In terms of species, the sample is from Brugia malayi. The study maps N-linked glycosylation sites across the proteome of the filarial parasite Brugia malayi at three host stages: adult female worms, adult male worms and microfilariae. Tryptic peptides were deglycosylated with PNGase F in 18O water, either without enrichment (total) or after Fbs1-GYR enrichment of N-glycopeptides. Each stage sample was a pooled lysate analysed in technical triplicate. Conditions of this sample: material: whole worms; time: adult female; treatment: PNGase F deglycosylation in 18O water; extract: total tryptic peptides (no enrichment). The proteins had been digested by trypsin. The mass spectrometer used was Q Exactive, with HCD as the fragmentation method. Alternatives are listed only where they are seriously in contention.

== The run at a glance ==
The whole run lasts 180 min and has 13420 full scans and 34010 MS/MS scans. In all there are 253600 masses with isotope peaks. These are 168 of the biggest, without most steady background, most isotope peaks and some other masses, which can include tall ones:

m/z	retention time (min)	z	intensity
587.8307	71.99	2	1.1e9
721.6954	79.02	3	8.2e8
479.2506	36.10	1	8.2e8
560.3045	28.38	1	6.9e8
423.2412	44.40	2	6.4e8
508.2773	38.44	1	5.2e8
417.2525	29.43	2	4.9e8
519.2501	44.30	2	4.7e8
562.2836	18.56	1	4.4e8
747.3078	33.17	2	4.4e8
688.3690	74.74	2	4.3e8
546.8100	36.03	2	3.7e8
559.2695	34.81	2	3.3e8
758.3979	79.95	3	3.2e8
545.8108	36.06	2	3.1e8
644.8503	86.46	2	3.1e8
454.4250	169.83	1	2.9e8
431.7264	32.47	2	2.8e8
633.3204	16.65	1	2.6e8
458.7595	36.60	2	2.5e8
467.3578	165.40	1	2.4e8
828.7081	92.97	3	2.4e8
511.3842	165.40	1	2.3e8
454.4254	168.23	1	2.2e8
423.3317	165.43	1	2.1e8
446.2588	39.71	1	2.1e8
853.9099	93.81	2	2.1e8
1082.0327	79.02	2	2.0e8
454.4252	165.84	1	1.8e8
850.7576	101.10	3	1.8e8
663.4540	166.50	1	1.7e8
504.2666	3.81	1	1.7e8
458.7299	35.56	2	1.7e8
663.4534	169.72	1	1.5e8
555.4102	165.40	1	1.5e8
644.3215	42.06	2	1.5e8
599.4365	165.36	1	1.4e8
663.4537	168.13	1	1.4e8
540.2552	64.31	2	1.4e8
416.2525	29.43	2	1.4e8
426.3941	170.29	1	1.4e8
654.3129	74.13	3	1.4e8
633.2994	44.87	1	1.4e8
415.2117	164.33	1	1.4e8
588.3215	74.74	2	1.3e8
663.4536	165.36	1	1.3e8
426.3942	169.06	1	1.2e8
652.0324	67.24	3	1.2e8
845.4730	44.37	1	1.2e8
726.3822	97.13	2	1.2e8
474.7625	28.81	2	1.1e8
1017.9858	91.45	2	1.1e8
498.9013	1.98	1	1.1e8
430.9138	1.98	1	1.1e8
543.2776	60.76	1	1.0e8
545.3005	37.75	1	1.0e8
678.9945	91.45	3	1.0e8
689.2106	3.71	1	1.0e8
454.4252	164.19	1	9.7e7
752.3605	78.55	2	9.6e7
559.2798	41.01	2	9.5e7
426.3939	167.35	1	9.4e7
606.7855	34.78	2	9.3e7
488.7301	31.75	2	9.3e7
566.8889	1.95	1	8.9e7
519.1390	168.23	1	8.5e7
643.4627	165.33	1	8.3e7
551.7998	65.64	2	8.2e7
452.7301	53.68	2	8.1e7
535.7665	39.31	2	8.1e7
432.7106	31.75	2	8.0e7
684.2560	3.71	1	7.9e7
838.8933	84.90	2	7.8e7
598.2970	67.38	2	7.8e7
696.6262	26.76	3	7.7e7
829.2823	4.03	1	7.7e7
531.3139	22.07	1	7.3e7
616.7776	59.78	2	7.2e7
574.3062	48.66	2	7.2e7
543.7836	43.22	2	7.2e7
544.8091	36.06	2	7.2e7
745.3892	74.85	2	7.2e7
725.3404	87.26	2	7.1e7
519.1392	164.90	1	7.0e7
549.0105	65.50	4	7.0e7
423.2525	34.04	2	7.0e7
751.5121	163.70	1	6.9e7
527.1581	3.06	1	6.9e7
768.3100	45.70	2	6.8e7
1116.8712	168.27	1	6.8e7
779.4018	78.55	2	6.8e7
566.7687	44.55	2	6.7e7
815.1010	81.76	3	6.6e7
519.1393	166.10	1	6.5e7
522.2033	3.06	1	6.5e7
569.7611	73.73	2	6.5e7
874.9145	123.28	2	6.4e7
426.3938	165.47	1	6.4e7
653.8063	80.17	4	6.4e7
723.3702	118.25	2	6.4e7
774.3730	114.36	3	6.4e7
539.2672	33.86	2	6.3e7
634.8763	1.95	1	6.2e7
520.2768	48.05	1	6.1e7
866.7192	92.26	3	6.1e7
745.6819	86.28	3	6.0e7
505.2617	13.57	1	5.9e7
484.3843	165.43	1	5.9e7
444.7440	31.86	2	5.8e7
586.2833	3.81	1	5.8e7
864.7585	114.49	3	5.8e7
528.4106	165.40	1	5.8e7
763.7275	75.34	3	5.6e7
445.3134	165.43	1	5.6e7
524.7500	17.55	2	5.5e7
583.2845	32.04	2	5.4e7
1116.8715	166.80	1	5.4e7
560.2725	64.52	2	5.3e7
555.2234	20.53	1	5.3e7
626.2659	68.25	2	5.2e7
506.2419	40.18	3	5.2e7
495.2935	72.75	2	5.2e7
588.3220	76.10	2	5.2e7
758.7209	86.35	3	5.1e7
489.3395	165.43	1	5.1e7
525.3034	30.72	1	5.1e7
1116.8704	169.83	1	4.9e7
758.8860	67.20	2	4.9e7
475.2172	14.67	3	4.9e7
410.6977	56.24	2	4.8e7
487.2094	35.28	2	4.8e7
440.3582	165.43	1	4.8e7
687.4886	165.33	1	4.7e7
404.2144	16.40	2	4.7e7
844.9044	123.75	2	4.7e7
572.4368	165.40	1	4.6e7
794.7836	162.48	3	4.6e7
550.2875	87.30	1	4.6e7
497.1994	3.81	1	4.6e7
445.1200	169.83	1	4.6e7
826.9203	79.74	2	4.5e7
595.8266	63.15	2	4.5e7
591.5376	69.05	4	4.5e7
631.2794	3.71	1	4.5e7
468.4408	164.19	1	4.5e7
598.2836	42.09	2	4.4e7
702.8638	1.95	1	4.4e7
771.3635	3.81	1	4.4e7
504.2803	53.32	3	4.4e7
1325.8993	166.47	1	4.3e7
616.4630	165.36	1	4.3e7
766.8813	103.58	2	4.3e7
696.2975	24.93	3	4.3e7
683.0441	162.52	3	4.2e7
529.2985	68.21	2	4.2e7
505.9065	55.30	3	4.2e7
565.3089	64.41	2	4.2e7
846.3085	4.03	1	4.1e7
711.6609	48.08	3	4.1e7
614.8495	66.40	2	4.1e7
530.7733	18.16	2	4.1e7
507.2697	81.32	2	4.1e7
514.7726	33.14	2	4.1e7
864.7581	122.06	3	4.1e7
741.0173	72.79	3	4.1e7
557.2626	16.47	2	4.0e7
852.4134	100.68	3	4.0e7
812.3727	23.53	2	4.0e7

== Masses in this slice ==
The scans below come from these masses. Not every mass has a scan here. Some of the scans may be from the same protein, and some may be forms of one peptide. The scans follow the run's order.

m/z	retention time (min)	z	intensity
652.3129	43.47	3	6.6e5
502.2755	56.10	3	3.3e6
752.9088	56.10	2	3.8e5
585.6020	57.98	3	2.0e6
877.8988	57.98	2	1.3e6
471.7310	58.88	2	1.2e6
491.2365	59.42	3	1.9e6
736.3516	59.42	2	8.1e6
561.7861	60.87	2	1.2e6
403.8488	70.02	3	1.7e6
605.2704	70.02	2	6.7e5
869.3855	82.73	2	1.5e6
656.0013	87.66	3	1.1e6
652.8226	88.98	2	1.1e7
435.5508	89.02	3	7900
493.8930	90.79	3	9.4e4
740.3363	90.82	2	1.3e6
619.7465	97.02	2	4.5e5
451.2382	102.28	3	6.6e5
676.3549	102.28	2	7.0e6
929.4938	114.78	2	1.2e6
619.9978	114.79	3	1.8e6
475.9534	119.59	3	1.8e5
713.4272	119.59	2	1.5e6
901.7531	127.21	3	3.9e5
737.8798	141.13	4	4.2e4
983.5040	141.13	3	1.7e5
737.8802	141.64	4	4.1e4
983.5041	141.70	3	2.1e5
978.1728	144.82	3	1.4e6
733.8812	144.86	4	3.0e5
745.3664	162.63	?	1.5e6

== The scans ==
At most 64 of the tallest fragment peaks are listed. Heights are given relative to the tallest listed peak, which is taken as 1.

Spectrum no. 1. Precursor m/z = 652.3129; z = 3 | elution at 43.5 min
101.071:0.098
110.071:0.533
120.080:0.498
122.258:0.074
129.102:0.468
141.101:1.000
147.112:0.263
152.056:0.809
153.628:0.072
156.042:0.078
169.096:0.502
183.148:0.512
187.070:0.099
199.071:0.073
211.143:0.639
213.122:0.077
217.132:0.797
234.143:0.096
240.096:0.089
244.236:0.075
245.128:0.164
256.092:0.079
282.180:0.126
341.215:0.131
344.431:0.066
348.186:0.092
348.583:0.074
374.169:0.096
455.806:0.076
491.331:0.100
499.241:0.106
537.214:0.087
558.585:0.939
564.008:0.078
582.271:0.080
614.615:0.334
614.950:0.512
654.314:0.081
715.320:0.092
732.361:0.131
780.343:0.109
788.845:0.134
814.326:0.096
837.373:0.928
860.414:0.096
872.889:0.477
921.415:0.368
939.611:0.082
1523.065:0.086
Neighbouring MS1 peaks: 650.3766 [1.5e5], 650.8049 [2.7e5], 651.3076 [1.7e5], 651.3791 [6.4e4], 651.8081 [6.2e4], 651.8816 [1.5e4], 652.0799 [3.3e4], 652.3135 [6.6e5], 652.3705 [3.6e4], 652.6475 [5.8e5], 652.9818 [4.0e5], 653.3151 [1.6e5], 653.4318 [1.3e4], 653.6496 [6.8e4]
First choice: LPAPFESSEHQQQQNSK, 99%
Source protein: Alpha-1,4 glucan phosphorylase (bma-pygl-1, A0A0K0JKZ9)
Fragment assignments:
| m/z | ion |
|---|---|
| 141.10 | internal PA-CO |
| 558.59 | y14³⁺ |
| 837.37 | y14²⁺ |
| 217.13 | internal PF-CO |
| 211.14 | b2 |
| 110.07 | imm H |
| 183.15 | a2 |
| 614.95 | y16³⁺+i |
| 169.10 | internal PA |
| 120.08 | imm F |
| 872.89 | y15²⁺ |
| 129.10 | y1-H2O |
| 921.42 | y16²⁺ |
| 614.62 | y16³⁺ |
| 147.11 | y1 |
| 245.13 | internal PF |
| 788.85 | y13²⁺ |
| 732.36 | y6 |
| 282.18 | b3 |
| 780.34 | y13-NH3²⁺ |
| 499.24 | y8²⁺ |
| 101.07 | imm Q |
| 374.17 | internal PFE |
| 860.41 | y7 |
| 234.14 | y2 |
| 348.19 | y3 |
| 715.32 | y12²⁺ |

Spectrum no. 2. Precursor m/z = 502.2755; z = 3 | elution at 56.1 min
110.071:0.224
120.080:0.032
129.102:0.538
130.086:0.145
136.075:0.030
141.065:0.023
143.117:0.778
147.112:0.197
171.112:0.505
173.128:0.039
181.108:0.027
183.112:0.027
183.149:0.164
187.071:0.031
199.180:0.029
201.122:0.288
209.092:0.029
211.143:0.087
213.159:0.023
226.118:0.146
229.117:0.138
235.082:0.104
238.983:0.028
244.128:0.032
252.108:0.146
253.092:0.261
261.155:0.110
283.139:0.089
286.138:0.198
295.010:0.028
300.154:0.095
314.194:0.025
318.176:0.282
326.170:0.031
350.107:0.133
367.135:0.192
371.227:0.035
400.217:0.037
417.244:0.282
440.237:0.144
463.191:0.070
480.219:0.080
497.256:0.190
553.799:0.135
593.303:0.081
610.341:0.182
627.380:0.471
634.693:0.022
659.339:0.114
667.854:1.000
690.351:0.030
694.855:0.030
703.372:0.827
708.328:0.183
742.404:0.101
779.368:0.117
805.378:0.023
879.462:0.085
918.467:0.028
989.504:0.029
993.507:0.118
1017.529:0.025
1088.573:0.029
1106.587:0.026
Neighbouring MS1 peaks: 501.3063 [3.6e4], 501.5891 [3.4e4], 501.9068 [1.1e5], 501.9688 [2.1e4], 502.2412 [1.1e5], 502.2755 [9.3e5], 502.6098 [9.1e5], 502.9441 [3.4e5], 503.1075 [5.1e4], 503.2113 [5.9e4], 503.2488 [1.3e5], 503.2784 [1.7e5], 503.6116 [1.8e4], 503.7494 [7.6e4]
First choice: VADIINHDPIVGNK, 99%
Source protein: Alpha-1,4 glucan phosphorylase (bma-pygl-1, A0A0K0JKZ9)
Fragment assignments:
| m/z | ion |
|---|---|
| 667.85 | y12²⁺ |
| 703.37 | y13²⁺ |
| 143.12 | a2 |
| 129.10 | y1-H2O |
| 171.11 | b2 |
| 627.38 | y6 |
| 201.12 | internal DI-CO |
| 318.18 | y3 |
| 417.24 | y4 |
| 253.09 | internal HD |
| 110.07 | imm H |
| 286.14 | b3 |
| 147.11 | y1 |
| 367.14 | internal NHD |
| 497.26 | y9²⁺ |
| 610.34 | y11²⁺ |
| 183.15 | internal PI-CO |
| 252.11 | internal NH |
| 130.09 | y1-NH3 |
| 440.24 | y8²⁺ |
| 229.12 | internal DI |
| 553.80 | y10²⁺ |
| 993.51 | y9 |
| 659.34 | y12-NH3²⁺ |
| 261.16 | y2 |
| 742.40 | y7 |
| 300.15 | internal ADI |
| 211.14 | internal PI |
| 879.46 | y8 |
| 480.22 | internal INHD |
| 400.22 | y4-NH3 |
| 244.13 | y2-NH3 |
| 187.07 | internal AD |
| 326.17 | internal DPI |
| 694.86 | y13-NH3²⁺ |
| 1088.57 | b10 |
| 1106.59 | y10 |
| 314.19 | y6²⁺ |
| 213.16 | internal IV |

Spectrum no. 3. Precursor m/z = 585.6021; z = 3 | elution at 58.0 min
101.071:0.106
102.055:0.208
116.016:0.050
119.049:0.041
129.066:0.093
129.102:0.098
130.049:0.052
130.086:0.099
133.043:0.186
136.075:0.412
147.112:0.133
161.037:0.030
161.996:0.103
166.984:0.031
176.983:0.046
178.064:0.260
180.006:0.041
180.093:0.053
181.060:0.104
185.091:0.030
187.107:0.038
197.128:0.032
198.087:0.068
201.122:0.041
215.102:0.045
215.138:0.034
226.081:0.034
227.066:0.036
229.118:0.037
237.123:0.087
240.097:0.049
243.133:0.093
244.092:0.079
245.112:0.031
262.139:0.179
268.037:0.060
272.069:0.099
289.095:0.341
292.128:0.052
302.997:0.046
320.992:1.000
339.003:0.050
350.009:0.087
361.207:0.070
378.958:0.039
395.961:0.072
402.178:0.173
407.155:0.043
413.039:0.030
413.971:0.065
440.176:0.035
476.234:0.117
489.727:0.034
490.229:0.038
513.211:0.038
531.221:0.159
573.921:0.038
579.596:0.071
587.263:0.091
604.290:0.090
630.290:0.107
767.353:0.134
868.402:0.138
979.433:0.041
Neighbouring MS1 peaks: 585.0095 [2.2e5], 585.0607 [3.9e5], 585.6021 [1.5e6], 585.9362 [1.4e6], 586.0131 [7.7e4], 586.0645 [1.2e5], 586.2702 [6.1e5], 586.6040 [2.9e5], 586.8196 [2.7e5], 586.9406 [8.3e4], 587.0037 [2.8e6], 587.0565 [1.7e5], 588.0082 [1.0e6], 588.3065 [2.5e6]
First choice: C[+57.0215]QLEVEQTYQDVDK, 99%
Source protein: Alpha-1,4 glucan phosphorylase (bma-pygl-1, A0A0K0JKZ9)
Fragment assignments:
| m/z | ion |
|---|---|
| 136.08 | imm Y |
| 289.10 | b2 |
| 102.06 | imm E |
| 133.04 | a1 |
| 262.14 | y2 |
| 402.18 | b3 |
| 531.22 | b4 |
| 868.40 | y7 |
| 767.35 | y6 |
| 147.11 | y1 |
| 476.23 | y4 |
| 630.29 | b5 |
| 101.07 | imm Q |
| 130.09 | y1-NH3 |
| 272.07 | b2-NH3 |
| 129.10 | y1-H2O |
| 243.13 | internal LE |
| 587.26 | y5-NH3 |
| 604.29 | y5 |
| 244.09 | internal QD |
| 579.60 | p-H2O³⁺ |
| 361.21 | y3 |
| 292.13 | internal YQ |
| 215.10 | internal DV |
| 407.16 | internal YQD |
| 201.12 | internal EV-CO |
| 979.43 | y8-NH3 |
| 513.21 | b4-H2O |
| 490.23 | y8-H2O²⁺+i |
| 187.11 | internal DV-CO |
| 229.12 | internal EV |
| 215.14 | internal LE-CO |
| 489.73 | y8-H2O²⁺ |
| 245.11 | y2-NH3 |

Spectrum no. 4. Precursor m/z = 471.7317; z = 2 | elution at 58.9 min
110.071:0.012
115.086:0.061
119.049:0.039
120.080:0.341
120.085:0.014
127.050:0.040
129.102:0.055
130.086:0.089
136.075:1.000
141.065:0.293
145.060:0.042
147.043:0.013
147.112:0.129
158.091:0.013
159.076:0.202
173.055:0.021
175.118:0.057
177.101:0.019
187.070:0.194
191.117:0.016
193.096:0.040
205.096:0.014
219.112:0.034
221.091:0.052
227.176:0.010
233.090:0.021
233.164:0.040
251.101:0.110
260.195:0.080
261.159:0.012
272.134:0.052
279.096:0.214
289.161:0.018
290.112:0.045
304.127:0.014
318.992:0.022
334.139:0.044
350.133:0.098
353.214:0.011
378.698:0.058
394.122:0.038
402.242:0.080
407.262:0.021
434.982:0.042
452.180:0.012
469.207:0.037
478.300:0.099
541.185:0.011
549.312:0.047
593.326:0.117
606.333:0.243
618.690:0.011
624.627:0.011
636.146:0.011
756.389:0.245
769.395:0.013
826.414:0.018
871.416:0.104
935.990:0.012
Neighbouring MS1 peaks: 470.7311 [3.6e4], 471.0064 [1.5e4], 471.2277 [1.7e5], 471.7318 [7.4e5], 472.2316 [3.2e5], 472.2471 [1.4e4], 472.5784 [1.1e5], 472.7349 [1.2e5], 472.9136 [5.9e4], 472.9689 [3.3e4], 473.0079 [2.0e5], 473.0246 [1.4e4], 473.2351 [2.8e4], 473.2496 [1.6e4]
First choice: ADYDAFIK, 99%
Source protein: Alpha-1,4 glucan phosphorylase (bma-pygl-1, A0A0K0JKZ9)
Fragment assignments:
| m/z | ion |
|---|---|
| 136.08 | imm Y |
| 120.08 | imm F |
| 756.39 | y6 |
| 279.10 | internal DY |
| 159.08 | a2 |
| 187.07 | b2 |
| 147.11 | y1 |
| 593.33 | y5 |
| 251.10 | internal DY-CO |
| 871.42 | y7 |
| 478.30 | y4 |
| 350.13 | b3 |
| 130.09 | y1-NH3 |
| 260.20 | y2 |
| 378.70 | y6²⁺ |
| 129.10 | y1-H2O |
| 334.14 | internal DAF |
| 233.16 | internal FI-CO |
| 394.12 | internal DYD |
| 219.11 | internal AF |
| 407.26 | y3 |
| 191.12 | internal AF-CO |
| 261.16 | internal FI |

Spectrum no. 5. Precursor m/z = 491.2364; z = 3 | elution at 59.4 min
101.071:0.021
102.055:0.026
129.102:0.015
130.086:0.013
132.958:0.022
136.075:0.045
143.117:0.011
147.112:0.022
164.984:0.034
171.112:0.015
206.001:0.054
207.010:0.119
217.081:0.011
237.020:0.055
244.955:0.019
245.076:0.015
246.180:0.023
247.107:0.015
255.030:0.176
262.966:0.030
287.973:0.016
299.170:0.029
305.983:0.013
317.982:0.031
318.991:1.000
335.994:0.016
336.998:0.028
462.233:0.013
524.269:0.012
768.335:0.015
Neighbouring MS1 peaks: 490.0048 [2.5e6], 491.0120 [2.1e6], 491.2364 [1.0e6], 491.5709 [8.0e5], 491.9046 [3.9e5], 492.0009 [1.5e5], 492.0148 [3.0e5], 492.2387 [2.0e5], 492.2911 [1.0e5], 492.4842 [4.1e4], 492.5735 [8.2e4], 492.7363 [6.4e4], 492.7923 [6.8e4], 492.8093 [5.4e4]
First choice: VAQYLEDEYDVK, 90%
Source protein: Alpha-1,4 glucan phosphorylase (bma-pygl-1, A0A0K0JKZ9)
Fragment assignments:
| m/z | ion |
|---|---|
| 136.08 | imm Y |
| 299.17 | b3 |
| 102.06 | imm E |
| 246.18 | y2 |
| 147.11 | y1 |
| 101.07 | imm Q |
| 171.11 | b2 |
| 768.34 | y6 |
| 129.10 | y1-H2O |
| 462.23 | b4 |
| 130.09 | y1-NH3 |
| 524.27 | y4 |
| 143.12 | a2 |

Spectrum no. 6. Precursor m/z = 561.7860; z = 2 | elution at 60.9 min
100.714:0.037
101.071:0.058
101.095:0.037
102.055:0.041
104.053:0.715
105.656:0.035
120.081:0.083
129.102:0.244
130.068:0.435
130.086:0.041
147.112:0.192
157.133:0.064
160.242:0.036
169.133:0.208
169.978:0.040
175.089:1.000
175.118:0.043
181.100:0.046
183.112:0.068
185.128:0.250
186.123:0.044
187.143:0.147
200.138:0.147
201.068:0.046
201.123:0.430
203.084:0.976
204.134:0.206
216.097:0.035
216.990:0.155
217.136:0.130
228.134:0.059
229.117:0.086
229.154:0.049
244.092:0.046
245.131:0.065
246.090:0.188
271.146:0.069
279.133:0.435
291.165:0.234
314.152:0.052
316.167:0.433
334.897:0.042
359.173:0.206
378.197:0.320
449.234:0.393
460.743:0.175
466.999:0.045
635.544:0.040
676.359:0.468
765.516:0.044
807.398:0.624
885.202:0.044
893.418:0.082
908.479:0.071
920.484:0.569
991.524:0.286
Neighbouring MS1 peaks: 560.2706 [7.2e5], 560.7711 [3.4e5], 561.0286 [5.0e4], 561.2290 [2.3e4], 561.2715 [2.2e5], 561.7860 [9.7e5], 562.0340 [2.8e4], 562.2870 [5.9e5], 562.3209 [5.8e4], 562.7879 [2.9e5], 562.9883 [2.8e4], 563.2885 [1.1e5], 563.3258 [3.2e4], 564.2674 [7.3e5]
First choice: MALMNIASSGK, 99%
Source protein: Alpha-1,4 glucan phosphorylase (bma-pygl-1, A0A0K0JKZ9)
Fragment assignments:
| m/z | ion |
|---|---|
| 175.09 | a2 |
| 203.08 | b2 |
| 104.05 | imm M |
| 807.40 | y8 |
| 920.48 | y9 |
| 676.36 | y7 |
| 316.17 | b3 |
| 449.23 | y5 |
| 378.20 | y4 |
| 991.52 | y10 |
| 185.13 | internal AL |
| 129.10 | y1-H2O |
| 291.17 | y3 |
| 204.13 | y2 |
| 359.17 | internal LMN |
| 147.11 | y1 |
| 246.09 | internal MN |
| 460.74 | y9²⁺ |
| 200.14 | internal NI-CO |
| 217.14 | internal LM-CO |
| 245.13 | internal LM |
| 157.13 | internal AL-CO |
| 228.13 | internal NI |
| 186.12 | y2-H2O |
| 130.09 | y1-NH3 |

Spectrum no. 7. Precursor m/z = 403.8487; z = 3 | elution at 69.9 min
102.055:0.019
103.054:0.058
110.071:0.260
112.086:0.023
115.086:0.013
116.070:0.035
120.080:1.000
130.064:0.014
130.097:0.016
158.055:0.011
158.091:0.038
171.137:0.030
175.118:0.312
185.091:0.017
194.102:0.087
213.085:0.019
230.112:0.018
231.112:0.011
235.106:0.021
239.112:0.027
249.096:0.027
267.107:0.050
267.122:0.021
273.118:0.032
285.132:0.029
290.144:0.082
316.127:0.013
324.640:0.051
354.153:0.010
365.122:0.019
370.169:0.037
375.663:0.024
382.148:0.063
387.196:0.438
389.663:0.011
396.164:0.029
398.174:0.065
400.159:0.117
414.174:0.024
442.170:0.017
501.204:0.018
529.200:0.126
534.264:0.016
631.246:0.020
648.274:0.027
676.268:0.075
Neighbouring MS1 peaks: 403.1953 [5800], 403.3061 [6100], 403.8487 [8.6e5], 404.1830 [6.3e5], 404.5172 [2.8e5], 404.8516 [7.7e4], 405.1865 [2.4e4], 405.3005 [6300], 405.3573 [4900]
First choice: DFHEFFPDR, 99%
Source protein: Alpha-1,4 glucan phosphorylase (bma-pygl-1, A0A0K0JKZ9)
Fragment assignments:
| m/z | ion |
|---|---|
| 120.08 | imm F |
| 387.20 | y3 |
| 175.12 | y1 |
| 110.07 | imm H |
| 529.20 | b4 |
| 400.16 | b3 |
| 194.10 | y3²⁺ |
| 290.14 | y2 |
| 676.27 | b5 |
| 398.17 | p-NH3³⁺ |
| 382.15 | b3-H2O |
| 267.11 | internal HE |
| 158.09 | y1-NH3 |
| 370.17 | y3-NH3 |
| 273.12 | y2-NH3 |
| 285.13 | internal FH |
| 396.16 | internal FHE-H2O |
| 239.11 | internal HE-CO |
| 648.27 | a5 |
| 249.10 | internal HE-H2O |
| 414.17 | internal FHE |
| 112.09 | imm R-NH3 |
| 235.11 | a2 |
| 102.06 | imm E |
| 213.09 | internal PD |
| 501.20 | a4 |
| 185.09 | internal PD-CO |
| 534.26 | y4 |

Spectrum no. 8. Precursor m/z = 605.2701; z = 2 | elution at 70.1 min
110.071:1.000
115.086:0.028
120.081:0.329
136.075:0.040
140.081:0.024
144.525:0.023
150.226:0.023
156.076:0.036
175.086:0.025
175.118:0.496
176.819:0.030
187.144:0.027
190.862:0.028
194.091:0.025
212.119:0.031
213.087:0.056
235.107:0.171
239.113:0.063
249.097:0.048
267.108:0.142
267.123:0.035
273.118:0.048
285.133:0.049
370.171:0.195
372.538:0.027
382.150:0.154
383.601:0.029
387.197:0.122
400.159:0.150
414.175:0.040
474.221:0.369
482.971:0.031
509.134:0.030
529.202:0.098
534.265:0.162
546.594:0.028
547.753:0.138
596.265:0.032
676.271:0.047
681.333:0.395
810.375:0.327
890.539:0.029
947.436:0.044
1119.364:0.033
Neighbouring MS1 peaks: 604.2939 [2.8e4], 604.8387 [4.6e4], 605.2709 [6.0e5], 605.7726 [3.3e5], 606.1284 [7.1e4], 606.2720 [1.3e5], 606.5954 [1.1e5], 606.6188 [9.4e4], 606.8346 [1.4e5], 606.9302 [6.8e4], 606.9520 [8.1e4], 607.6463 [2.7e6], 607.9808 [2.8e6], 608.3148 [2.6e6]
The same neutral mass as scan 7, at another charge and at about the same time. Shared peaks include that scan's b3, b4, b5, y1, y3 and y4.
First choice: DFHEFFPDR, 99%
Source protein: Alpha-1,4 glucan phosphorylase (bma-pygl-1, A0A0K0JKZ9)
Fragment assignments:
| m/z | ion |
|---|---|
| 110.07 | imm H |
| 175.12 | y1 |
| 681.33 | y5 |
| 474.22 | y7²⁺ |
| 120.08 | imm F |
| 810.38 | y6 |
| 370.17 | y3-NH3 |
| 235.11 | a2 |
| 534.27 | y4 |
| 382.15 | b3-H2O |
| 400.16 | b3 |
| 267.11 | internal HE |
| 547.75 | y8²⁺ |
| 387.20 | y3 |
| 529.20 | b4 |
| 239.11 | internal HE-CO |
| 213.09 | internal PD |
| 285.13 | internal FH |
| 273.12 | y2-NH3 |
| 249.10 | internal HE-H2O |
| 676.27 | b5 |
| 947.44 | y7 |
| 414.18 | internal FHE |
| 596.27 | p-H2O²⁺ |

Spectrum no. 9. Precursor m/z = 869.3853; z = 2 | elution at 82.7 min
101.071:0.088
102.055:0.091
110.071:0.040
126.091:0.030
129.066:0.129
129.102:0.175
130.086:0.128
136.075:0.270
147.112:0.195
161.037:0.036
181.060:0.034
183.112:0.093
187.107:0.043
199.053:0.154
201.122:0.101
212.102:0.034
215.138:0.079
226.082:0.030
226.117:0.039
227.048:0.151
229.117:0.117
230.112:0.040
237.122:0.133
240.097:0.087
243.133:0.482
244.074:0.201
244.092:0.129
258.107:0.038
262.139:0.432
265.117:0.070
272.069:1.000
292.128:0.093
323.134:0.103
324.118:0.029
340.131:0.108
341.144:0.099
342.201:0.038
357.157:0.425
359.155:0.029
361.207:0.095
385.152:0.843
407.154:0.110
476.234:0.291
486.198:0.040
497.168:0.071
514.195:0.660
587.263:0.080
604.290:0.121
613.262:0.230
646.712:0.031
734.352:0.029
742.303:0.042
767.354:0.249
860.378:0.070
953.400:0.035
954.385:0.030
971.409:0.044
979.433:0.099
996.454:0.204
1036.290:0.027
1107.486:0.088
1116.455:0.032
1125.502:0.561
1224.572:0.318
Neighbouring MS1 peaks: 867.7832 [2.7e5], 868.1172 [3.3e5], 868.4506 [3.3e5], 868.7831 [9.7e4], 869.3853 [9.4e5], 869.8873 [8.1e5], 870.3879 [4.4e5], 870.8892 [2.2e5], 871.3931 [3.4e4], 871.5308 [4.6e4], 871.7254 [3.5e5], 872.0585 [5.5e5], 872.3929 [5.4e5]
Compared with scan 3, this peptide measures about 17.03 Da lighter. The peaks in common include scan 3's y1, y2, y3, y4, y5 and y6. Shifted by that mass: that scan's b2 to 272.07, b3 to 385.15, b4 to 514.20, b5 to 613.26.
First choice: C[+57.0215]Q[-17.0265]LEVEQTYQDVDK, 75%
Source protein: Alpha-1,4 glucan phosphorylase (bma-pygl-1, A0A0K0JKZ9), if the peptide is right
Fragment assignments:
| m/z | ion |
|---|---|
| 272.07 | b2 |
| 385.15 | b3 |
| 514.20 | b4 |
| 1125.50 | y9 |
| 243.13 | internal LE |
| 262.14 | y2 |
| 357.16 | a3 |
| 1224.57 | y10 |
| 476.23 | y4 |
| 136.08 | imm Y |
| 767.35 | y6 |
| 613.26 | b5 |
| 996.45 | y8 |
| 244.07 | a2 |
| 147.11 | y1 |
| 129.10 | y1-H2O |
| 237.12 | internal TY-CO |
| 244.09 | internal QD |
| 130.09 | y1-NH3 |
| 604.29 | y5 |
| 229.12 | internal EV |
| 407.15 | internal YQD |
| 201.12 | internal EV-CO |
| 979.43 | y8-NH3 |
| 341.14 | internal EQT-H2O |
| 361.21 | y3 |
| 292.13 | internal YQ |
| 102.06 | imm E |
| 1107.49 | y9-H2O |
| 101.07 | imm Q |
| 240.10 | internal EQ-H2O |
| 587.26 | y5-NH3 |
| 215.14 | internal LE-CO |
| 497.17 | b4-NH3 |
| 265.12 | internal TY |
| 860.38 | p-H2O²⁺ |
| 971.41 | b8 |
| 742.30 | b6 |
| 486.20 | a4 |
| 230.11 | internal QT |
| 258.11 | internal EQ |
| 342.20 | internal LEV |
| 953.40 | b8-H2O |
| 212.10 | internal QT-H2O |
| 1116.46 | b9-H2O |
| 954.39 | b8-NH3 |
| 359.16 | internal EQT |

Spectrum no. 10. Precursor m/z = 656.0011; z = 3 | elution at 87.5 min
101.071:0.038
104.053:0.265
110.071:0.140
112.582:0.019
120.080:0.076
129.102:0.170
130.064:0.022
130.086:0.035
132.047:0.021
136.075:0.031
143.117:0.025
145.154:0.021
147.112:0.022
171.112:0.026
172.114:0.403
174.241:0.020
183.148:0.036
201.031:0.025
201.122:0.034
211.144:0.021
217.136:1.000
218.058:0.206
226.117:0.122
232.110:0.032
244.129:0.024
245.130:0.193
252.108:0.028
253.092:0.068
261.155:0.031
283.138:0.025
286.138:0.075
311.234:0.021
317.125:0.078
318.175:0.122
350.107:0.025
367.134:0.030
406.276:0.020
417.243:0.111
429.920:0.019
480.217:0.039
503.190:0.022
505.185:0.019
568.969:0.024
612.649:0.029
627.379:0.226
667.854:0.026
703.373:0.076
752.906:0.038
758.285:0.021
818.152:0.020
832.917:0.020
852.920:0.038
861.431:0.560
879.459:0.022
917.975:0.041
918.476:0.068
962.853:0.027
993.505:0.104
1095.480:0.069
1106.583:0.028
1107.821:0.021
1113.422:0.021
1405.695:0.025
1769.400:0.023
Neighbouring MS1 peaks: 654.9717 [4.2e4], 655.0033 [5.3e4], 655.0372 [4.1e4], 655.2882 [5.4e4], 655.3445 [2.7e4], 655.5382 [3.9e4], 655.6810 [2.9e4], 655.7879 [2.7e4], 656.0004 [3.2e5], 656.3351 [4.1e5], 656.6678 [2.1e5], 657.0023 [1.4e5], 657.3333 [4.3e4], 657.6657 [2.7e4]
Against scan 2, this peptide measures about 461.18 Da heavier. Shared peaks include that scan's y3, y4, y6, y8, y9, y10, y12²⁺ and y13²⁺.
First choice: MIGC[+57.0215]VADIINHDPIVGNK, 99%
Source protein: Alpha-1,4 glucan phosphorylase (bma-pygl-1, A0A0K0JKZ9)
Fragment assignments:
| m/z | ion |
|---|---|
| 217.14 | a2 |
| 861.43 | y16²⁺ |
| 104.05 | imm M |
| 627.38 | y6 |
| 218.06 | internal GC[+57.0215] |
| 245.13 | b2 |
| 129.10 | y1-H2O |
| 110.07 | imm H |
| 318.18 | y3 |
| 417.24 | y4 |
| 993.51 | y9 |
| 317.13 | internal GC[+57.0215]V |
| 703.37 | y13²⁺ |
| 286.14 | internal VAD |
| 918.48 | y17²⁺+i |
| 253.09 | internal HD |
| 917.98 | y17²⁺ |
| 480.22 | internal INHD |
| 852.92 | y16-NH3²⁺ |
| 752.91 | y14²⁺ |
| 183.15 | internal PI-CO |
| 130.09 | y1-NH3 |
| 261.16 | y2 |
| 367.13 | internal NHD |
| 252.11 | internal NH |
| 1106.58 | y10 |
| 667.85 | y12²⁺ |
| 171.11 | internal IG |
| 143.12 | internal IG-CO |
| 244.13 | y2-NH3 |
| 879.46 | y8 |
| 147.11 | y1 |
| 211.14 | internal PI |
| 832.92 | y15²⁺ |

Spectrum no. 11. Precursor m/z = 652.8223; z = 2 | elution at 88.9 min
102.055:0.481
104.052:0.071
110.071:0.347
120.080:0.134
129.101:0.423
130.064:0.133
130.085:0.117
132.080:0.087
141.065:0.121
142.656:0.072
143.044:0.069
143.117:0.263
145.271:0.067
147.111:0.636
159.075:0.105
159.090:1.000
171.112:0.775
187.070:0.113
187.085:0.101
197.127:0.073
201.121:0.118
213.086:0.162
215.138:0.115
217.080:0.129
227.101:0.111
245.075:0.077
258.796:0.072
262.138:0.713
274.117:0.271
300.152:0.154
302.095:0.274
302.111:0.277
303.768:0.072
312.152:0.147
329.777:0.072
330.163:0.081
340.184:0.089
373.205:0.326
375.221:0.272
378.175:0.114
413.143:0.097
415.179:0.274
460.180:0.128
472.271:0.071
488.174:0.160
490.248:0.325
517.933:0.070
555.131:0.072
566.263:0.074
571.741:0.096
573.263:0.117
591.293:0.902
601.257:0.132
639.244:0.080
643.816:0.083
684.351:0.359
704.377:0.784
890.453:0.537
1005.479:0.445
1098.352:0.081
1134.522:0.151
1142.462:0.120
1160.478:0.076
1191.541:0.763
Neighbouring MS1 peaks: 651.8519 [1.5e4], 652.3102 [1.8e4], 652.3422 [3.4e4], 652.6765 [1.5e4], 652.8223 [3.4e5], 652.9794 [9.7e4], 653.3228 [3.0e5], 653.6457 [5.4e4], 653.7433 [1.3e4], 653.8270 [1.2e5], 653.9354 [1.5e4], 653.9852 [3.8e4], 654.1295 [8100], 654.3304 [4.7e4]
First choice: IGEDWITDLDK, 99%
Source protein: Alpha-1,4 glucan phosphorylase (bma-pygl-1, A0A0K0JKZ9)
Fragment assignments:
| m/z | ion |
|---|---|
| 159.09 | imm W |
| 591.29 | y5 |
| 704.38 | y6 |
| 171.11 | b2 |
| 1191.54 | y10 |
| 262.14 | y2 |
| 147.11 | y1 |
| 890.45 | y7 |
| 102.06 | imm E |
| 1005.48 | y8 |
| 129.10 | y1-H2O |
| 490.25 | y4 |
| 302.11 | internal DW |
| 415.18 | b4 |
| 302.10 | internal GED |
| 375.22 | y3 |
| 274.12 | internal DW-CO |
| 143.12 | a2 |
| 488.17 | internal GEDW |
| 300.15 | b3 |
| 1134.52 | y9 |
| 312.15 | internal ITD-H2O |
| 601.26 | b5 |
| 217.08 | internal TD |
| 573.26 | a5 |
| 130.09 | y1-NH3 |
| 215.14 | internal IT |
| 187.07 | internal GE |
| 159.08 | internal GE-CO |
| 643.82 | p-H2O²⁺ |
| 330.16 | internal ITD |
| 245.08 | internal ED |
| 197.13 | internal IT-H2O |

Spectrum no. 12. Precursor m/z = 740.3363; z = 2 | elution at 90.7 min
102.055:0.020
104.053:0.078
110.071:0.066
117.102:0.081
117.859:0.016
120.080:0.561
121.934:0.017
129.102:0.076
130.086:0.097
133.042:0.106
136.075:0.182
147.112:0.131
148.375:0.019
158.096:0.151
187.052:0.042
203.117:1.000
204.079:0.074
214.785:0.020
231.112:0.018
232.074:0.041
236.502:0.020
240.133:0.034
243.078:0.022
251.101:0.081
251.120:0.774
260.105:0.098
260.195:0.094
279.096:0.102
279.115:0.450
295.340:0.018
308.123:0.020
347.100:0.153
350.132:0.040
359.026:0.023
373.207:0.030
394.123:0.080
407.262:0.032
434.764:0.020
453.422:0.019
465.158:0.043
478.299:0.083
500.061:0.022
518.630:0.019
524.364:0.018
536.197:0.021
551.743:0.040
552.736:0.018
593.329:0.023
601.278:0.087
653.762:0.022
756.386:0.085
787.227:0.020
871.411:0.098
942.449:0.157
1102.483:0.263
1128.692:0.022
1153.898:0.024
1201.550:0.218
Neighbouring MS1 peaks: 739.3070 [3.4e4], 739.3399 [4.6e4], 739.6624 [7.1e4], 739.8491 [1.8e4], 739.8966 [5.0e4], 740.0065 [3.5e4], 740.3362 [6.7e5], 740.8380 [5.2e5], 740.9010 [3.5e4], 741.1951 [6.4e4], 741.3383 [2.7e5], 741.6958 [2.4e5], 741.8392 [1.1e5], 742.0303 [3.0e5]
Against scan 4, the neutral mass is about 537.21 Da heavier. Shared peaks include that scan's y1, y2, y3, y4, y5, y6 and y7.
First choice: FMVC[+57.0215]ADYDAFIK, 99%
Source protein: Alpha-1,4 glucan phosphorylase (bma-pygl-1, A0A0K0JKZ9)
Fragment assignments:
| m/z | ion |
|---|---|
| 251.12 | a2 |
| 120.08 | imm F |
| 279.12 | b2 |
| 1102.48 | y9 |
| 1201.55 | y10 |
| 136.08 | imm Y |
| 942.45 | y8 |
| 347.10 | internal C[+57.0215]AD |
| 147.11 | y1 |
| 133.04 | imm C(cam) |
| 279.10 | internal DY |
| 871.41 | y7 |
| 260.11 | internal VC[+57.0215] |
| 130.09 | y1-NH3 |
| 260.20 | y2 |
| 601.28 | y10²⁺ |
| 756.39 | y6 |
| 478.30 | y4 |
| 251.10 | internal DY-CO |
| 394.12 | internal DYD |
| 104.05 | imm M |
| 129.10 | y1-H2O |
| 204.08 | internal C[+57.0215]A-CO |
| 465.16 | internal ADYD |
| 232.07 | internal C[+57.0215]A |
| 551.74 | y9²⁺ |
| 350.13 | internal ADY |
| 407.26 | y3 |
| 593.33 | y5 |

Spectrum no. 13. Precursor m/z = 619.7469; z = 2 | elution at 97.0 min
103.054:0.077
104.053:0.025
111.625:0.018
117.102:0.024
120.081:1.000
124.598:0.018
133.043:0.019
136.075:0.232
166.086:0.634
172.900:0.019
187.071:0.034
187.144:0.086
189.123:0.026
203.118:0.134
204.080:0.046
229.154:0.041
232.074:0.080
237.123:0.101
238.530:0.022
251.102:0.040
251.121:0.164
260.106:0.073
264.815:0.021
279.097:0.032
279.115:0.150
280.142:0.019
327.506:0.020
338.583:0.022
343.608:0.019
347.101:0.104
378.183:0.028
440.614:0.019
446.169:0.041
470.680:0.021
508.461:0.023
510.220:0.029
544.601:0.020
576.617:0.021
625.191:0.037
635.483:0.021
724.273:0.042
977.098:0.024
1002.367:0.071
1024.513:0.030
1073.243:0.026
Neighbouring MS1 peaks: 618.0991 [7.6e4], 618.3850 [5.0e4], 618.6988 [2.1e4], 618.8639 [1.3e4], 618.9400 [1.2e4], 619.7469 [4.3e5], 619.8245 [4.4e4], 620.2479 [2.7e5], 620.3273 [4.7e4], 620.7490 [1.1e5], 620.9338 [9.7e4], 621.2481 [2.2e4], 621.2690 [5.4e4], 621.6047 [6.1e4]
Relative to scan 12, this peptide measures about 241.18 Da lighter. Shared peaks include scan 12's b2. Moved by the same mass: scan 12's y3 to 166.09 (y1 here), y4 to 237.12 (y2 here).
First choice: FMVC[+57.0215]ADYDAF, 98%
Source protein: Alpha-1,4 glucan phosphorylase (bma-pygl-1, A0A0K0JKZ9)
Fragment assignments:
| m/z | ion |
|---|---|
| 120.08 | imm F |
| 166.09 | y1 |
| 136.08 | imm Y |
| 251.12 | a2 |
| 279.12 | b2 |
| 347.10 | internal C[+57.0215]AD |
| 237.12 | y2 |
| 232.07 | internal C[+57.0215]A |
| 260.11 | internal VC[+57.0215] |
| 1002.37 | b8 |
| 204.08 | internal C[+57.0215]A-CO |
| 724.27 | b6 |
| 446.17 | internal VC[+57.0215]AD |
| 251.10 | internal DY-CO |
| 187.07 | internal AD |
| 279.10 | internal DY |
| 378.18 | b3 |
| 104.05 | imm M |
| 133.04 | imm C(cam) |

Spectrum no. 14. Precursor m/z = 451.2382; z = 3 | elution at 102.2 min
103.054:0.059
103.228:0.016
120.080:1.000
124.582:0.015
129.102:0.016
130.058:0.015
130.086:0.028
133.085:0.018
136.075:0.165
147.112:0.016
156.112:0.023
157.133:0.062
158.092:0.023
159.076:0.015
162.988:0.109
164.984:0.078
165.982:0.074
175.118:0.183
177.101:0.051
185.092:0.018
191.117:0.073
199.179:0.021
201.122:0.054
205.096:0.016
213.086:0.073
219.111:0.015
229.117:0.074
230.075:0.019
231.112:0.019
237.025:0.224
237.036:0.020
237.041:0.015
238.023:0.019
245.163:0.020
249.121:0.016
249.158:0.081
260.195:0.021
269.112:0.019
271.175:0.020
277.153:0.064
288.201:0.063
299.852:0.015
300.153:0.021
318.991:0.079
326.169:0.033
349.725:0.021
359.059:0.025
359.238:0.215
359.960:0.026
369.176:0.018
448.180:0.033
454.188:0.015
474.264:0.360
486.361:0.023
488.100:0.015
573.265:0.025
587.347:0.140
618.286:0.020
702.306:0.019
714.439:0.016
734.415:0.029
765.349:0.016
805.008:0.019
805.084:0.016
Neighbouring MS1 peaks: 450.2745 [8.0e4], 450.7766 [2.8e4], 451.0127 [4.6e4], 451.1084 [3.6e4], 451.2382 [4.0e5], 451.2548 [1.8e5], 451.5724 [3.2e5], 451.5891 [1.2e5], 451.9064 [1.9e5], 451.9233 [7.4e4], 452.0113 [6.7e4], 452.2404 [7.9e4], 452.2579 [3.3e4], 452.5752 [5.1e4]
First choice: FANDLGFLDAIR, 99%
Source protein: Alpha-1,4 glucan phosphorylase (bma-pygl-1, A0A0K0JKZ9)
Fragment assignments:
| m/z | ion |
|---|---|
| 120.08 | imm F |
| 474.26 | y4 |
| 359.24 | y3 |
| 175.12 | y1 |
| 587.35 | y5 |
| 229.12 | internal DL |
| 191.12 | a2 |
| 288.20 | y2 |
| 201.12 | internal DL-CO |
| 177.10 | internal GF-CO |
| 448.18 | b4 |
| 734.42 | y6 |
| 158.09 | y1-NH3 |
| 300.15 | internal LDA |
| 618.29 | b6 |
| 271.18 | y2-NH3 |
| 230.08 | internal ND |
| 205.10 | internal GF |
| 765.35 | b7 |
| 219.11 | b2 |

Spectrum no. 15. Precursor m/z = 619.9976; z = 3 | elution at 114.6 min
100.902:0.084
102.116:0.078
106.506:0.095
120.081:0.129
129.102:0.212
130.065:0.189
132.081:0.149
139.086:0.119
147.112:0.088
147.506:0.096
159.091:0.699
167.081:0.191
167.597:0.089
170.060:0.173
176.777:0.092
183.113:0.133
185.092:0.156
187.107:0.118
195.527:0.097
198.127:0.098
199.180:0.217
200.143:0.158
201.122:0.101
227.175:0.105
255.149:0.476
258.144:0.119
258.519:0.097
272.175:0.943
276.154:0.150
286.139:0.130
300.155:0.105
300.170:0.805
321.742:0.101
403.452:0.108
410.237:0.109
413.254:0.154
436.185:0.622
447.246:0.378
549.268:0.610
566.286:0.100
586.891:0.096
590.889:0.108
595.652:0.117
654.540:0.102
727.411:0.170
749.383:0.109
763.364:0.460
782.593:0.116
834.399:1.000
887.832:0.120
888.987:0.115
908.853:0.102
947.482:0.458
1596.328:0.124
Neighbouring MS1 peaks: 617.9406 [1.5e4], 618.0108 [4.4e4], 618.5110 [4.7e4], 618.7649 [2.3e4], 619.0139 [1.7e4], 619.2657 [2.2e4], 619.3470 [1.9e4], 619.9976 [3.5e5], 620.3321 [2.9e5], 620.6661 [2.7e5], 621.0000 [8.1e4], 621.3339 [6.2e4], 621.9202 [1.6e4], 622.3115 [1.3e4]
First choice: WLLLSNPSLADVIC[+57.0215]EK, 99%
Source protein: Alpha-1,4 glucan phosphorylase (bma-pygl-1, A0A0K0JKZ9)
Fragment assignments:
| m/z | ion |
|---|---|
| 834.40 | y7 |
| 272.18 | a2 |
| 300.17 | b2 |
| 159.09 | imm W |
| 436.19 | y3 |
| 549.27 | y4 |
| 763.36 | y6 |
| 947.48 | y8 |
| 199.18 | internal LL-CO |
| 129.10 | y1-H2O |
| 167.08 | internal PS-H2O |
| 727.41 | b6 |
| 185.09 | internal PS |
| 413.25 | b3 |
| 276.15 | y2 |
| 183.11 | internal LS-H2O |
| 286.14 | internal ADV |
| 258.14 | y2-H2O |
| 300.16 | internal LAD |
| 227.18 | internal LL |
| 201.12 | internal LS |
| 566.29 | y10²⁺ |
| 147.11 | y1 |

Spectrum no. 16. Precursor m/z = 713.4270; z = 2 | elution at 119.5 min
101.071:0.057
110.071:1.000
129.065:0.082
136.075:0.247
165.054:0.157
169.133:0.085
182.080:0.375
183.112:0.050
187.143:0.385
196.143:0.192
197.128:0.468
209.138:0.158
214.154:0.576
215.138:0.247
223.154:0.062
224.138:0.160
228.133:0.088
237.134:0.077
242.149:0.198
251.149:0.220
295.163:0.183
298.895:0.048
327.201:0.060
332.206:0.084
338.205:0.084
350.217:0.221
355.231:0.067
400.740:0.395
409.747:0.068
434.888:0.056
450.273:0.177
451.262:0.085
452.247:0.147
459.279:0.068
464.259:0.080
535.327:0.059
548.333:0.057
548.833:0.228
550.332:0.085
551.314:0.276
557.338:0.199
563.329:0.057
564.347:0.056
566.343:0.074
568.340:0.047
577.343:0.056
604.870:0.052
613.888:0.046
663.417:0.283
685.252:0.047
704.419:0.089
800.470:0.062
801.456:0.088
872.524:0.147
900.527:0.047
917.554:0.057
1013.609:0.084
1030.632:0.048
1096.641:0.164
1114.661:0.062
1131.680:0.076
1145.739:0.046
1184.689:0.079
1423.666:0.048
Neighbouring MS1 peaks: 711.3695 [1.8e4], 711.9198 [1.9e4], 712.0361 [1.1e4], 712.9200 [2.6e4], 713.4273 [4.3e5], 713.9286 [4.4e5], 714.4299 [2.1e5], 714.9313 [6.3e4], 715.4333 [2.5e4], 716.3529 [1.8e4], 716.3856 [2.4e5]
First choice: QLLNVLHVITLY, 99%
Source protein: Alpha-1,4 glucan phosphorylase (bma-pygl-1, A0A0K0JKZ9)
Fragment assignments:
| m/z | ion |
|---|---|
| 110.07 | imm H |
| 214.15 | a2 |
| 197.13 | internal IT-H2O |
| 400.74 | b7-H2O²⁺ |
| 187.14 | internal IT-CO |
| 182.08 | y1 |
| 663.42 | b6-H2O |
| 551.31 | b5-NH3 |
| 136.08 | imm Y |
| 215.14 | internal IT |
| 350.22 | internal VLH |
| 251.15 | internal LH |
| 557.34 | b10-H2O²⁺ |
| 242.15 | b2 |
| 295.16 | y2 |
| 450.27 | b8-H2O²⁺ |
| 224.14 | b2-H2O |
| 209.14 | internal HV-CO |
| 452.25 | b4-NH3 |
| 704.42 | p-H2O²⁺ |
| 228.13 | internal LN |
| 801.46 | b7-NH3 |
| 550.33 | b5-H2O |
| 451.26 | b4-H2O |
| 338.21 | b3-NH3 |
| 1013.61 | b9-NH3 |
| 464.26 | internal NVLH |
| 1184.69 | y10 |
| 237.13 | internal HV |
| 1131.68 | b10 |
| 566.34 | b10²⁺ |
| 409.75 | b7²⁺ |
| 459.28 | b8²⁺ |
| 355.23 | b3 |
| 800.47 | b7-H2O |
| 223.15 | internal LH-CO |
| 1114.66 | b10-NH3 |
| 327.20 | internal LNV |
| 101.07 | a1 |
| 917.55 | b8 |
| 1030.63 | b9 |
| 568.34 | b5 |
| 900.53 | b8-NH3 |
| 613.89 | b11-H2O²⁺ |

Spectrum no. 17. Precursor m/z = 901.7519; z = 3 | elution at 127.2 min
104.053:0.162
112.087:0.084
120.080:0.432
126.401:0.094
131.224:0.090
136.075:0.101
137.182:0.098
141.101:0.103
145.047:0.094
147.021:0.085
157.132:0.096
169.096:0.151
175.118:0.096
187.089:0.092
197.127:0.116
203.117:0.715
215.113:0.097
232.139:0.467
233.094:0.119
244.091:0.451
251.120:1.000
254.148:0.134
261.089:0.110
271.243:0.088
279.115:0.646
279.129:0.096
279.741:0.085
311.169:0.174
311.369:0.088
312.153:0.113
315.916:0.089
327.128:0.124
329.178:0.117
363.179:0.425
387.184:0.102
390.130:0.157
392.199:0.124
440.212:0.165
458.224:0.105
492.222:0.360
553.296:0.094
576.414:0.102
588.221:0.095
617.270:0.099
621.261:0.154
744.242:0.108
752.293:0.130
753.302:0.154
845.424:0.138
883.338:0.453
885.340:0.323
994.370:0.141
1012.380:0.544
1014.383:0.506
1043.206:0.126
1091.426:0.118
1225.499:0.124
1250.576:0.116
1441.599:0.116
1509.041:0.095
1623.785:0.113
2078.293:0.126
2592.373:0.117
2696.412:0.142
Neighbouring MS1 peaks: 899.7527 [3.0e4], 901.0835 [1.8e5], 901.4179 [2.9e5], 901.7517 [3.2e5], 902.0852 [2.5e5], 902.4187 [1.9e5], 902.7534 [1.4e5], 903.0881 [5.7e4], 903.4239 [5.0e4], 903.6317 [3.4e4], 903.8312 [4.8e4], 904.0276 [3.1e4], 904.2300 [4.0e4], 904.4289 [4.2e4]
First choice: FMLN[+0.9840]GALTIGTLDGANVEMMEEMGR at M+2, 90%
Source protein: Alpha-1,4 glucan phosphorylase (bma-pygl-1, A0A0K0JKZ9)
Fragment assignments:
| m/z | ion |
|---|---|
| 251.12 | a2 |
| 279.12 | b2 |
| 1012.38 | y8 |
| 232.14 | y2 |
| 883.34 | y7 |
| 244.09 | internal N[+0.9840]GA |
| 120.08 | imm F |
| 363.18 | y3 |
| 492.22 | y4 |
| 104.05 | imm M |
| 390.13 | internal MEE |
| 621.26 | y5 |
| 753.30 | y6+i |
| 994.37 | y8-H2O |
| 752.29 | y6 |
| 392.20 | b3 |
| 1225.50 | y10 |
| 233.09 | internal EM-CO |
| 261.09 | internal EM |
| 387.18 | internal GTLD |
| 617.27 | b6-H2O |
| 215.11 | y2-NH3 |
| 175.12 | y1 |
| 112.09 | imm R-NH3 |

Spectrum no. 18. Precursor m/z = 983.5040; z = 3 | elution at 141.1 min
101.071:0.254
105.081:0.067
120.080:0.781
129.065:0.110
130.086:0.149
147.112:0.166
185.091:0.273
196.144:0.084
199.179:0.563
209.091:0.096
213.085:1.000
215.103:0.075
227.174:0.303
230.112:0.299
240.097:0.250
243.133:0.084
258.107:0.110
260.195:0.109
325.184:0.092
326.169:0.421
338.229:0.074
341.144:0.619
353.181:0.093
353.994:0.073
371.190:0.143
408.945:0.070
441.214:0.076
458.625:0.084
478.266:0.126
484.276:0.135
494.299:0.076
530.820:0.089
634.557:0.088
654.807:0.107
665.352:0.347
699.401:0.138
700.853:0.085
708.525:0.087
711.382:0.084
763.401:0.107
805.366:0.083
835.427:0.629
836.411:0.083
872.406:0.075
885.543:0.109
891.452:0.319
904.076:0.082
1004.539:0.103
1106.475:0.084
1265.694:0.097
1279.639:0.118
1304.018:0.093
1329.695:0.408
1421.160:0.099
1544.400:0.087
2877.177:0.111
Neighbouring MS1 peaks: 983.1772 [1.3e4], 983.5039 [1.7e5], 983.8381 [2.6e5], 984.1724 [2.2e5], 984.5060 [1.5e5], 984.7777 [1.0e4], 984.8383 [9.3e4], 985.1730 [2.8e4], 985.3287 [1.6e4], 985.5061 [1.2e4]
First choice: IIEQIETGFFTPDQPDLLQDVAM[+15.9949]ALK, 90%
Source protein: Alpha-1,4 glucan phosphorylase (bma-pygl-1, A0A0K0JKZ9)
Fragment assignments:
| m/z | ion |
|---|---|
| 213.09 | internal PD |
| 120.08 | imm F |
| 835.43 | y15²⁺ |
| 341.14 | internal PDQ |
| 199.18 | a2 |
| 326.17 | internal PDL |
| 1329.70 | y12 |
| 665.35 | y12²⁺ |
| 891.45 | y8 |
| 227.17 | b2 |
| 230.11 | internal EQ-CO |
| 185.09 | internal PD-CO |
| 101.07 | imm Q |
| 240.10 | internal EQ-H2O |
| 147.11 | y1 |
| 130.09 | y1-NH3 |
| 371.19 | internal IEQ |
| 699.40 | y7-CH4SO |
| 484.28 | b4 |
| 478.27 | y4 |
| 1279.64 | b11 |
| 258.11 | internal EQ |
| 260.20 | y2 |
| 763.40 | y7 |
| 1004.54 | y9 |
| 1265.69 | y12-CH4SO |
| 353.18 | internal IEQ-H2O |
| 243.13 | internal IE |
| 215.10 | internal DV |

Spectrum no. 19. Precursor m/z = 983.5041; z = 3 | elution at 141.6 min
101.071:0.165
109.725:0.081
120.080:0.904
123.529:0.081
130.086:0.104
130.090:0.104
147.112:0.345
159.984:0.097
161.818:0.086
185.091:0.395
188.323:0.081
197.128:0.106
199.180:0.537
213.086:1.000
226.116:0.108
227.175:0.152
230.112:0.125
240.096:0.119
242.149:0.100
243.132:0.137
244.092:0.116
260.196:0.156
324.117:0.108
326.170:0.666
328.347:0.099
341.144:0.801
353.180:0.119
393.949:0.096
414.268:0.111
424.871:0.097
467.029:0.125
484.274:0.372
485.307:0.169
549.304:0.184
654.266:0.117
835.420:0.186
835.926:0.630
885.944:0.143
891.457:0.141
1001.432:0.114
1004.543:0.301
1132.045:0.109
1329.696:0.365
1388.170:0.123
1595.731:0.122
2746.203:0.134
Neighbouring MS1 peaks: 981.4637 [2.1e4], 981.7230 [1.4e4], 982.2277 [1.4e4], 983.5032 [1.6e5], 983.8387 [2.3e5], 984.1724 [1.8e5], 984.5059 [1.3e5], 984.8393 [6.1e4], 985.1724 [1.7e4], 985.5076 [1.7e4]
Same precursor as scan 18. Shared peaks include that scan's b2, b4, y1, y2, y8, y9, y12 and y15²⁺.
First choice: IIEQIETGFFTPDQPDLLQDVAM[+15.9949]ALK, 90%
Source protein: Alpha-1,4 glucan phosphorylase (bma-pygl-1, A0A0K0JKZ9)
Fragment assignments:
| m/z | ion |
|---|---|
| 120.08 | imm F |
| 341.14 | internal PDQ |
| 326.17 | internal PDL |
| 199.18 | a2 |
| 484.27 | b4 |
| 1329.70 | y12 |
| 147.11 | y1 |
| 1004.54 | y9 |
| 835.42 | y15²⁺ |
| 549.30 | y5 |
| 485.31 | y5-CH4SO |
| 101.07 | imm Q |
| 260.20 | y2 |
| 227.18 | b2 |
| 885.94 | y16²⁺ |
| 891.46 | y8 |
| 414.27 | y4-CH4SO |
| 130.09 | y1-NH3 |

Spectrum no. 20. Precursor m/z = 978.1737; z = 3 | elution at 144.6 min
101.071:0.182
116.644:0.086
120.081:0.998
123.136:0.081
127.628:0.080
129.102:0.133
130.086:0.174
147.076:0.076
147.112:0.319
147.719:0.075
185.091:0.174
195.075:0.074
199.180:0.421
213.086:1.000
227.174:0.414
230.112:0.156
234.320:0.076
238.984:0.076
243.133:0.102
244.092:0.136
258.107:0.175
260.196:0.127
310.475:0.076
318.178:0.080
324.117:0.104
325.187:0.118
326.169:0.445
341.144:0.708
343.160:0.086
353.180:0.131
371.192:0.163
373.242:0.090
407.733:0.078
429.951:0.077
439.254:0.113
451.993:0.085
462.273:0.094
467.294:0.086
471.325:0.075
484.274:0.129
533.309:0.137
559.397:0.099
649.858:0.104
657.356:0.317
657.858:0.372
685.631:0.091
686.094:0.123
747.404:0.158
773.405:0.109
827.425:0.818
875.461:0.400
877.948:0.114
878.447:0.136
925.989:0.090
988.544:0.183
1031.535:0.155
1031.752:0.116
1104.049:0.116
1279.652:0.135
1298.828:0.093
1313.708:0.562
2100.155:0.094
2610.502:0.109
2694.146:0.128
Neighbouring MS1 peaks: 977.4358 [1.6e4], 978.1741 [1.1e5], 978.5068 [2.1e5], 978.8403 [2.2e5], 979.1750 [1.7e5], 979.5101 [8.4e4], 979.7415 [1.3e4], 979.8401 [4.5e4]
Compared with scan 18, the neutral mass is about 15.99 Da lighter. Recurring here: scan 18's b2, b4, b11, y1 and y2. Shifted by that mass: that scan's y4 to 462.27, y7 to 747.40, y8 to 875.46, y9 to 988.54, y12 to 1313.71.
First choice: IIEQIETGFFTPDQPDLLQDVAMALK, 99%
Source protein: Alpha-1,4 glucan phosphorylase (bma-pygl-1, A0A0K0JKZ9)
Fragment assignments:
| m/z | ion |
|---|---|
| 213.09 | internal PD |
| 120.08 | imm F |
| 827.43 | y15²⁺ |
| 341.14 | internal PDQ |
| 1313.71 | y12 |
| 326.17 | internal PDL |
| 199.18 | a2 |
| 227.17 | b2 |
| 875.46 | y8 |
| 657.86 | y12²⁺+i |
| 147.11 | y1 |
| 657.36 | y12²⁺ |
| 988.54 | y9 |
| 101.07 | imm Q |
| 258.11 | internal EQ |
| 185.09 | internal PD-CO |
| 130.09 | y1-NH3 |
| 371.19 | internal IEQ |
| 747.40 | y7 |
| 230.11 | internal EQ-CO |
| 1031.54 | b9 |
| 533.31 | y5 |
| 244.09 | internal DQ |
| 878.45 | y16²⁺+i |
| 1279.65 | b11 |
| 129.10 | y1-H2O |
| 353.18 | internal IEQ-H2O |
| 484.27 | b4 |
| 260.20 | y2 |
| 1104.05 | y20²⁺ |
| 877.95 | y16²⁺ |
| 439.25 | internal PDLL |
| 243.13 | internal IE |
| 462.27 | y4 |
| 343.16 | internal QDV |

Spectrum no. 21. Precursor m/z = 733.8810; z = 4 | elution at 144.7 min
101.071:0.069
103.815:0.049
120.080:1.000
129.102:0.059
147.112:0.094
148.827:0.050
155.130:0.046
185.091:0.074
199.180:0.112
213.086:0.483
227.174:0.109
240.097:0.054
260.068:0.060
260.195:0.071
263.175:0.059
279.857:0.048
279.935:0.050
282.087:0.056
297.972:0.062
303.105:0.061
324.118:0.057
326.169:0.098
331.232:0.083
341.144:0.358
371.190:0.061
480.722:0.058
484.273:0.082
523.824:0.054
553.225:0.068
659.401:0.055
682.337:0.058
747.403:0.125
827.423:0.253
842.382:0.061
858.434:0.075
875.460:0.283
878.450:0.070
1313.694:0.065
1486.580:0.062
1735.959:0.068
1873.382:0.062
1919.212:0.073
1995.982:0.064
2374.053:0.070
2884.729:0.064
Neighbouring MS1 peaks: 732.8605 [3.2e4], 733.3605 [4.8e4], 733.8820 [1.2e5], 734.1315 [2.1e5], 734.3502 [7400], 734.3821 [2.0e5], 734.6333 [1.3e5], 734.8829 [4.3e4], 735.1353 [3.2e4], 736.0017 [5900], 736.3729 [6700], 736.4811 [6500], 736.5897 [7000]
The same neutral mass as scan 20, at another charge and at about the same time. Recurring here: scan 20's b2, b4, y1, y2, y7, y8, y12 and y15²⁺.
First choice: IIEQIETGFFTPDQPDLLQDVAMALK, 90%
Source protein: Alpha-1,4 glucan phosphorylase (bma-pygl-1, A0A0K0JKZ9)
Fragment assignments:
| m/z | ion |
|---|---|
| 120.08 | imm F |
| 213.09 | internal PD |
| 341.14 | internal PDQ |
| 875.46 | y8 |
| 827.42 | y15²⁺ |
| 747.40 | y7 |
| 199.18 | a2 |
| 227.17 | b2 |
| 326.17 | internal PDL |
| 147.11 | y1 |
| 331.23 | y3 |
| 484.27 | b4 |
| 858.43 | y8-NH3 |
| 185.09 | internal PD-CO |
| 260.20 | y2 |
| 101.07 | imm Q |
| 553.23 | internal PDQPD |
| 1313.69 | y12 |
| 371.19 | internal IEQ |
| 129.10 | y1-H2O |
| 682.34 | internal PDLLQD |

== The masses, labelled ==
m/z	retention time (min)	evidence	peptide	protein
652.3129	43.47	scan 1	LPAPFESSEHQQQQNSK	bma-pygl-1
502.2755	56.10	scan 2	VADIINHDPIVGNK	bma-pygl-1
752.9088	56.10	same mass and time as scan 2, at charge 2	VADIINHDPIVGNK	bma-pygl-1
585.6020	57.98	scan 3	C[+57.0215]QLEVEQTYQDVDK	bma-pygl-1
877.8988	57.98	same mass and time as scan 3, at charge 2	C[+57.0215]QLEVEQTYQDVDK	bma-pygl-1
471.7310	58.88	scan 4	ADYDAFIK	bma-pygl-1
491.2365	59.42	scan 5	VAQYLEDEYDVK	bma-pygl-1
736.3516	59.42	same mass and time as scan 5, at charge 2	VAQYLEDEYDVK	bma-pygl-1
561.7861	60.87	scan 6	MALMNIASSGK	bma-pygl-1
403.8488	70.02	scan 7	DFHEFFPDR	bma-pygl-1
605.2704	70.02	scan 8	DFHEFFPDR	bma-pygl-1
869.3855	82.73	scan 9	C[+57.0215]Q[-17.0265]LEVEQTYQDVDK (uncertain)	bma-pygl-1, if the peptide is right
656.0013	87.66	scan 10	MIGC[+57.0215]VADIINHDPIVGNK	bma-pygl-1
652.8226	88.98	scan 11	IGEDWITDLDK	bma-pygl-1
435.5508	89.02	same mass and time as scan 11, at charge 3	IGEDWITDLDK	bma-pygl-1
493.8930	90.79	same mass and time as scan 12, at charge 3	FMVC[+57.0215]ADYDAFIK	bma-pygl-1
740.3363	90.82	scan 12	FMVC[+57.0215]ADYDAFIK	bma-pygl-1
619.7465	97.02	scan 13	FMVC[+57.0215]ADYDAF	bma-pygl-1
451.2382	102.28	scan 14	FANDLGFLDAIR	bma-pygl-1
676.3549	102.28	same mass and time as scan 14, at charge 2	FANDLGFLDAIR	bma-pygl-1
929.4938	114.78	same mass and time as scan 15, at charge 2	WLLLSNPSLADVIC[+57.0215]EK	bma-pygl-1
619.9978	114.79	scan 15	WLLLSNPSLADVIC[+57.0215]EK	bma-pygl-1
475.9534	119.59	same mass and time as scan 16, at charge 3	QLLNVLHVITLY	bma-pygl-1
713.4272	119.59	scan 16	QLLNVLHVITLY	bma-pygl-1
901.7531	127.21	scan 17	FMLN[+0.9840]GALTIGTLDGANVEMMEEMGR at M+2	bma-pygl-1
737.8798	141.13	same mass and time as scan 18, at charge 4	IIEQIETGFFTPDQPDLLQDVAM[+15.9949]ALK	bma-pygl-1
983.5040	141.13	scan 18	IIEQIETGFFTPDQPDLLQDVAM[+15.9949]ALK	bma-pygl-1
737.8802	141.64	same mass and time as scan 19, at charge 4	IIEQIETGFFTPDQPDLLQDVAM[+15.9949]ALK	bma-pygl-1
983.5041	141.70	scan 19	IIEQIETGFFTPDQPDLLQDVAM[+15.9949]ALK	bma-pygl-1
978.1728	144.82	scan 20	IIEQIETGFFTPDQPDLLQDVAMALK	bma-pygl-1
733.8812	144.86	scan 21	IIEQIETGFFTPDQPDLLQDVAMALK	bma-pygl-1
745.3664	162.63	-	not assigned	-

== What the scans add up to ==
- Scans 1, 2, 3, 4, 5, 6, 7, 8, 10, 11, 12, 13, 14, 15, 16, 17, 18, 19, 20 and 21: 16 peptides of Alpha-1,4 glucan phosphorylase (bma-pygl-1, A0A0K0JKZ9). These scans cover residues 474-482, 495-521, 528-539, 549-560, 580-591, 626-643, 685-709, 745-770, 775-800, 804-814 and 838-854 of its 854 residues. Scan 9 may belong here too.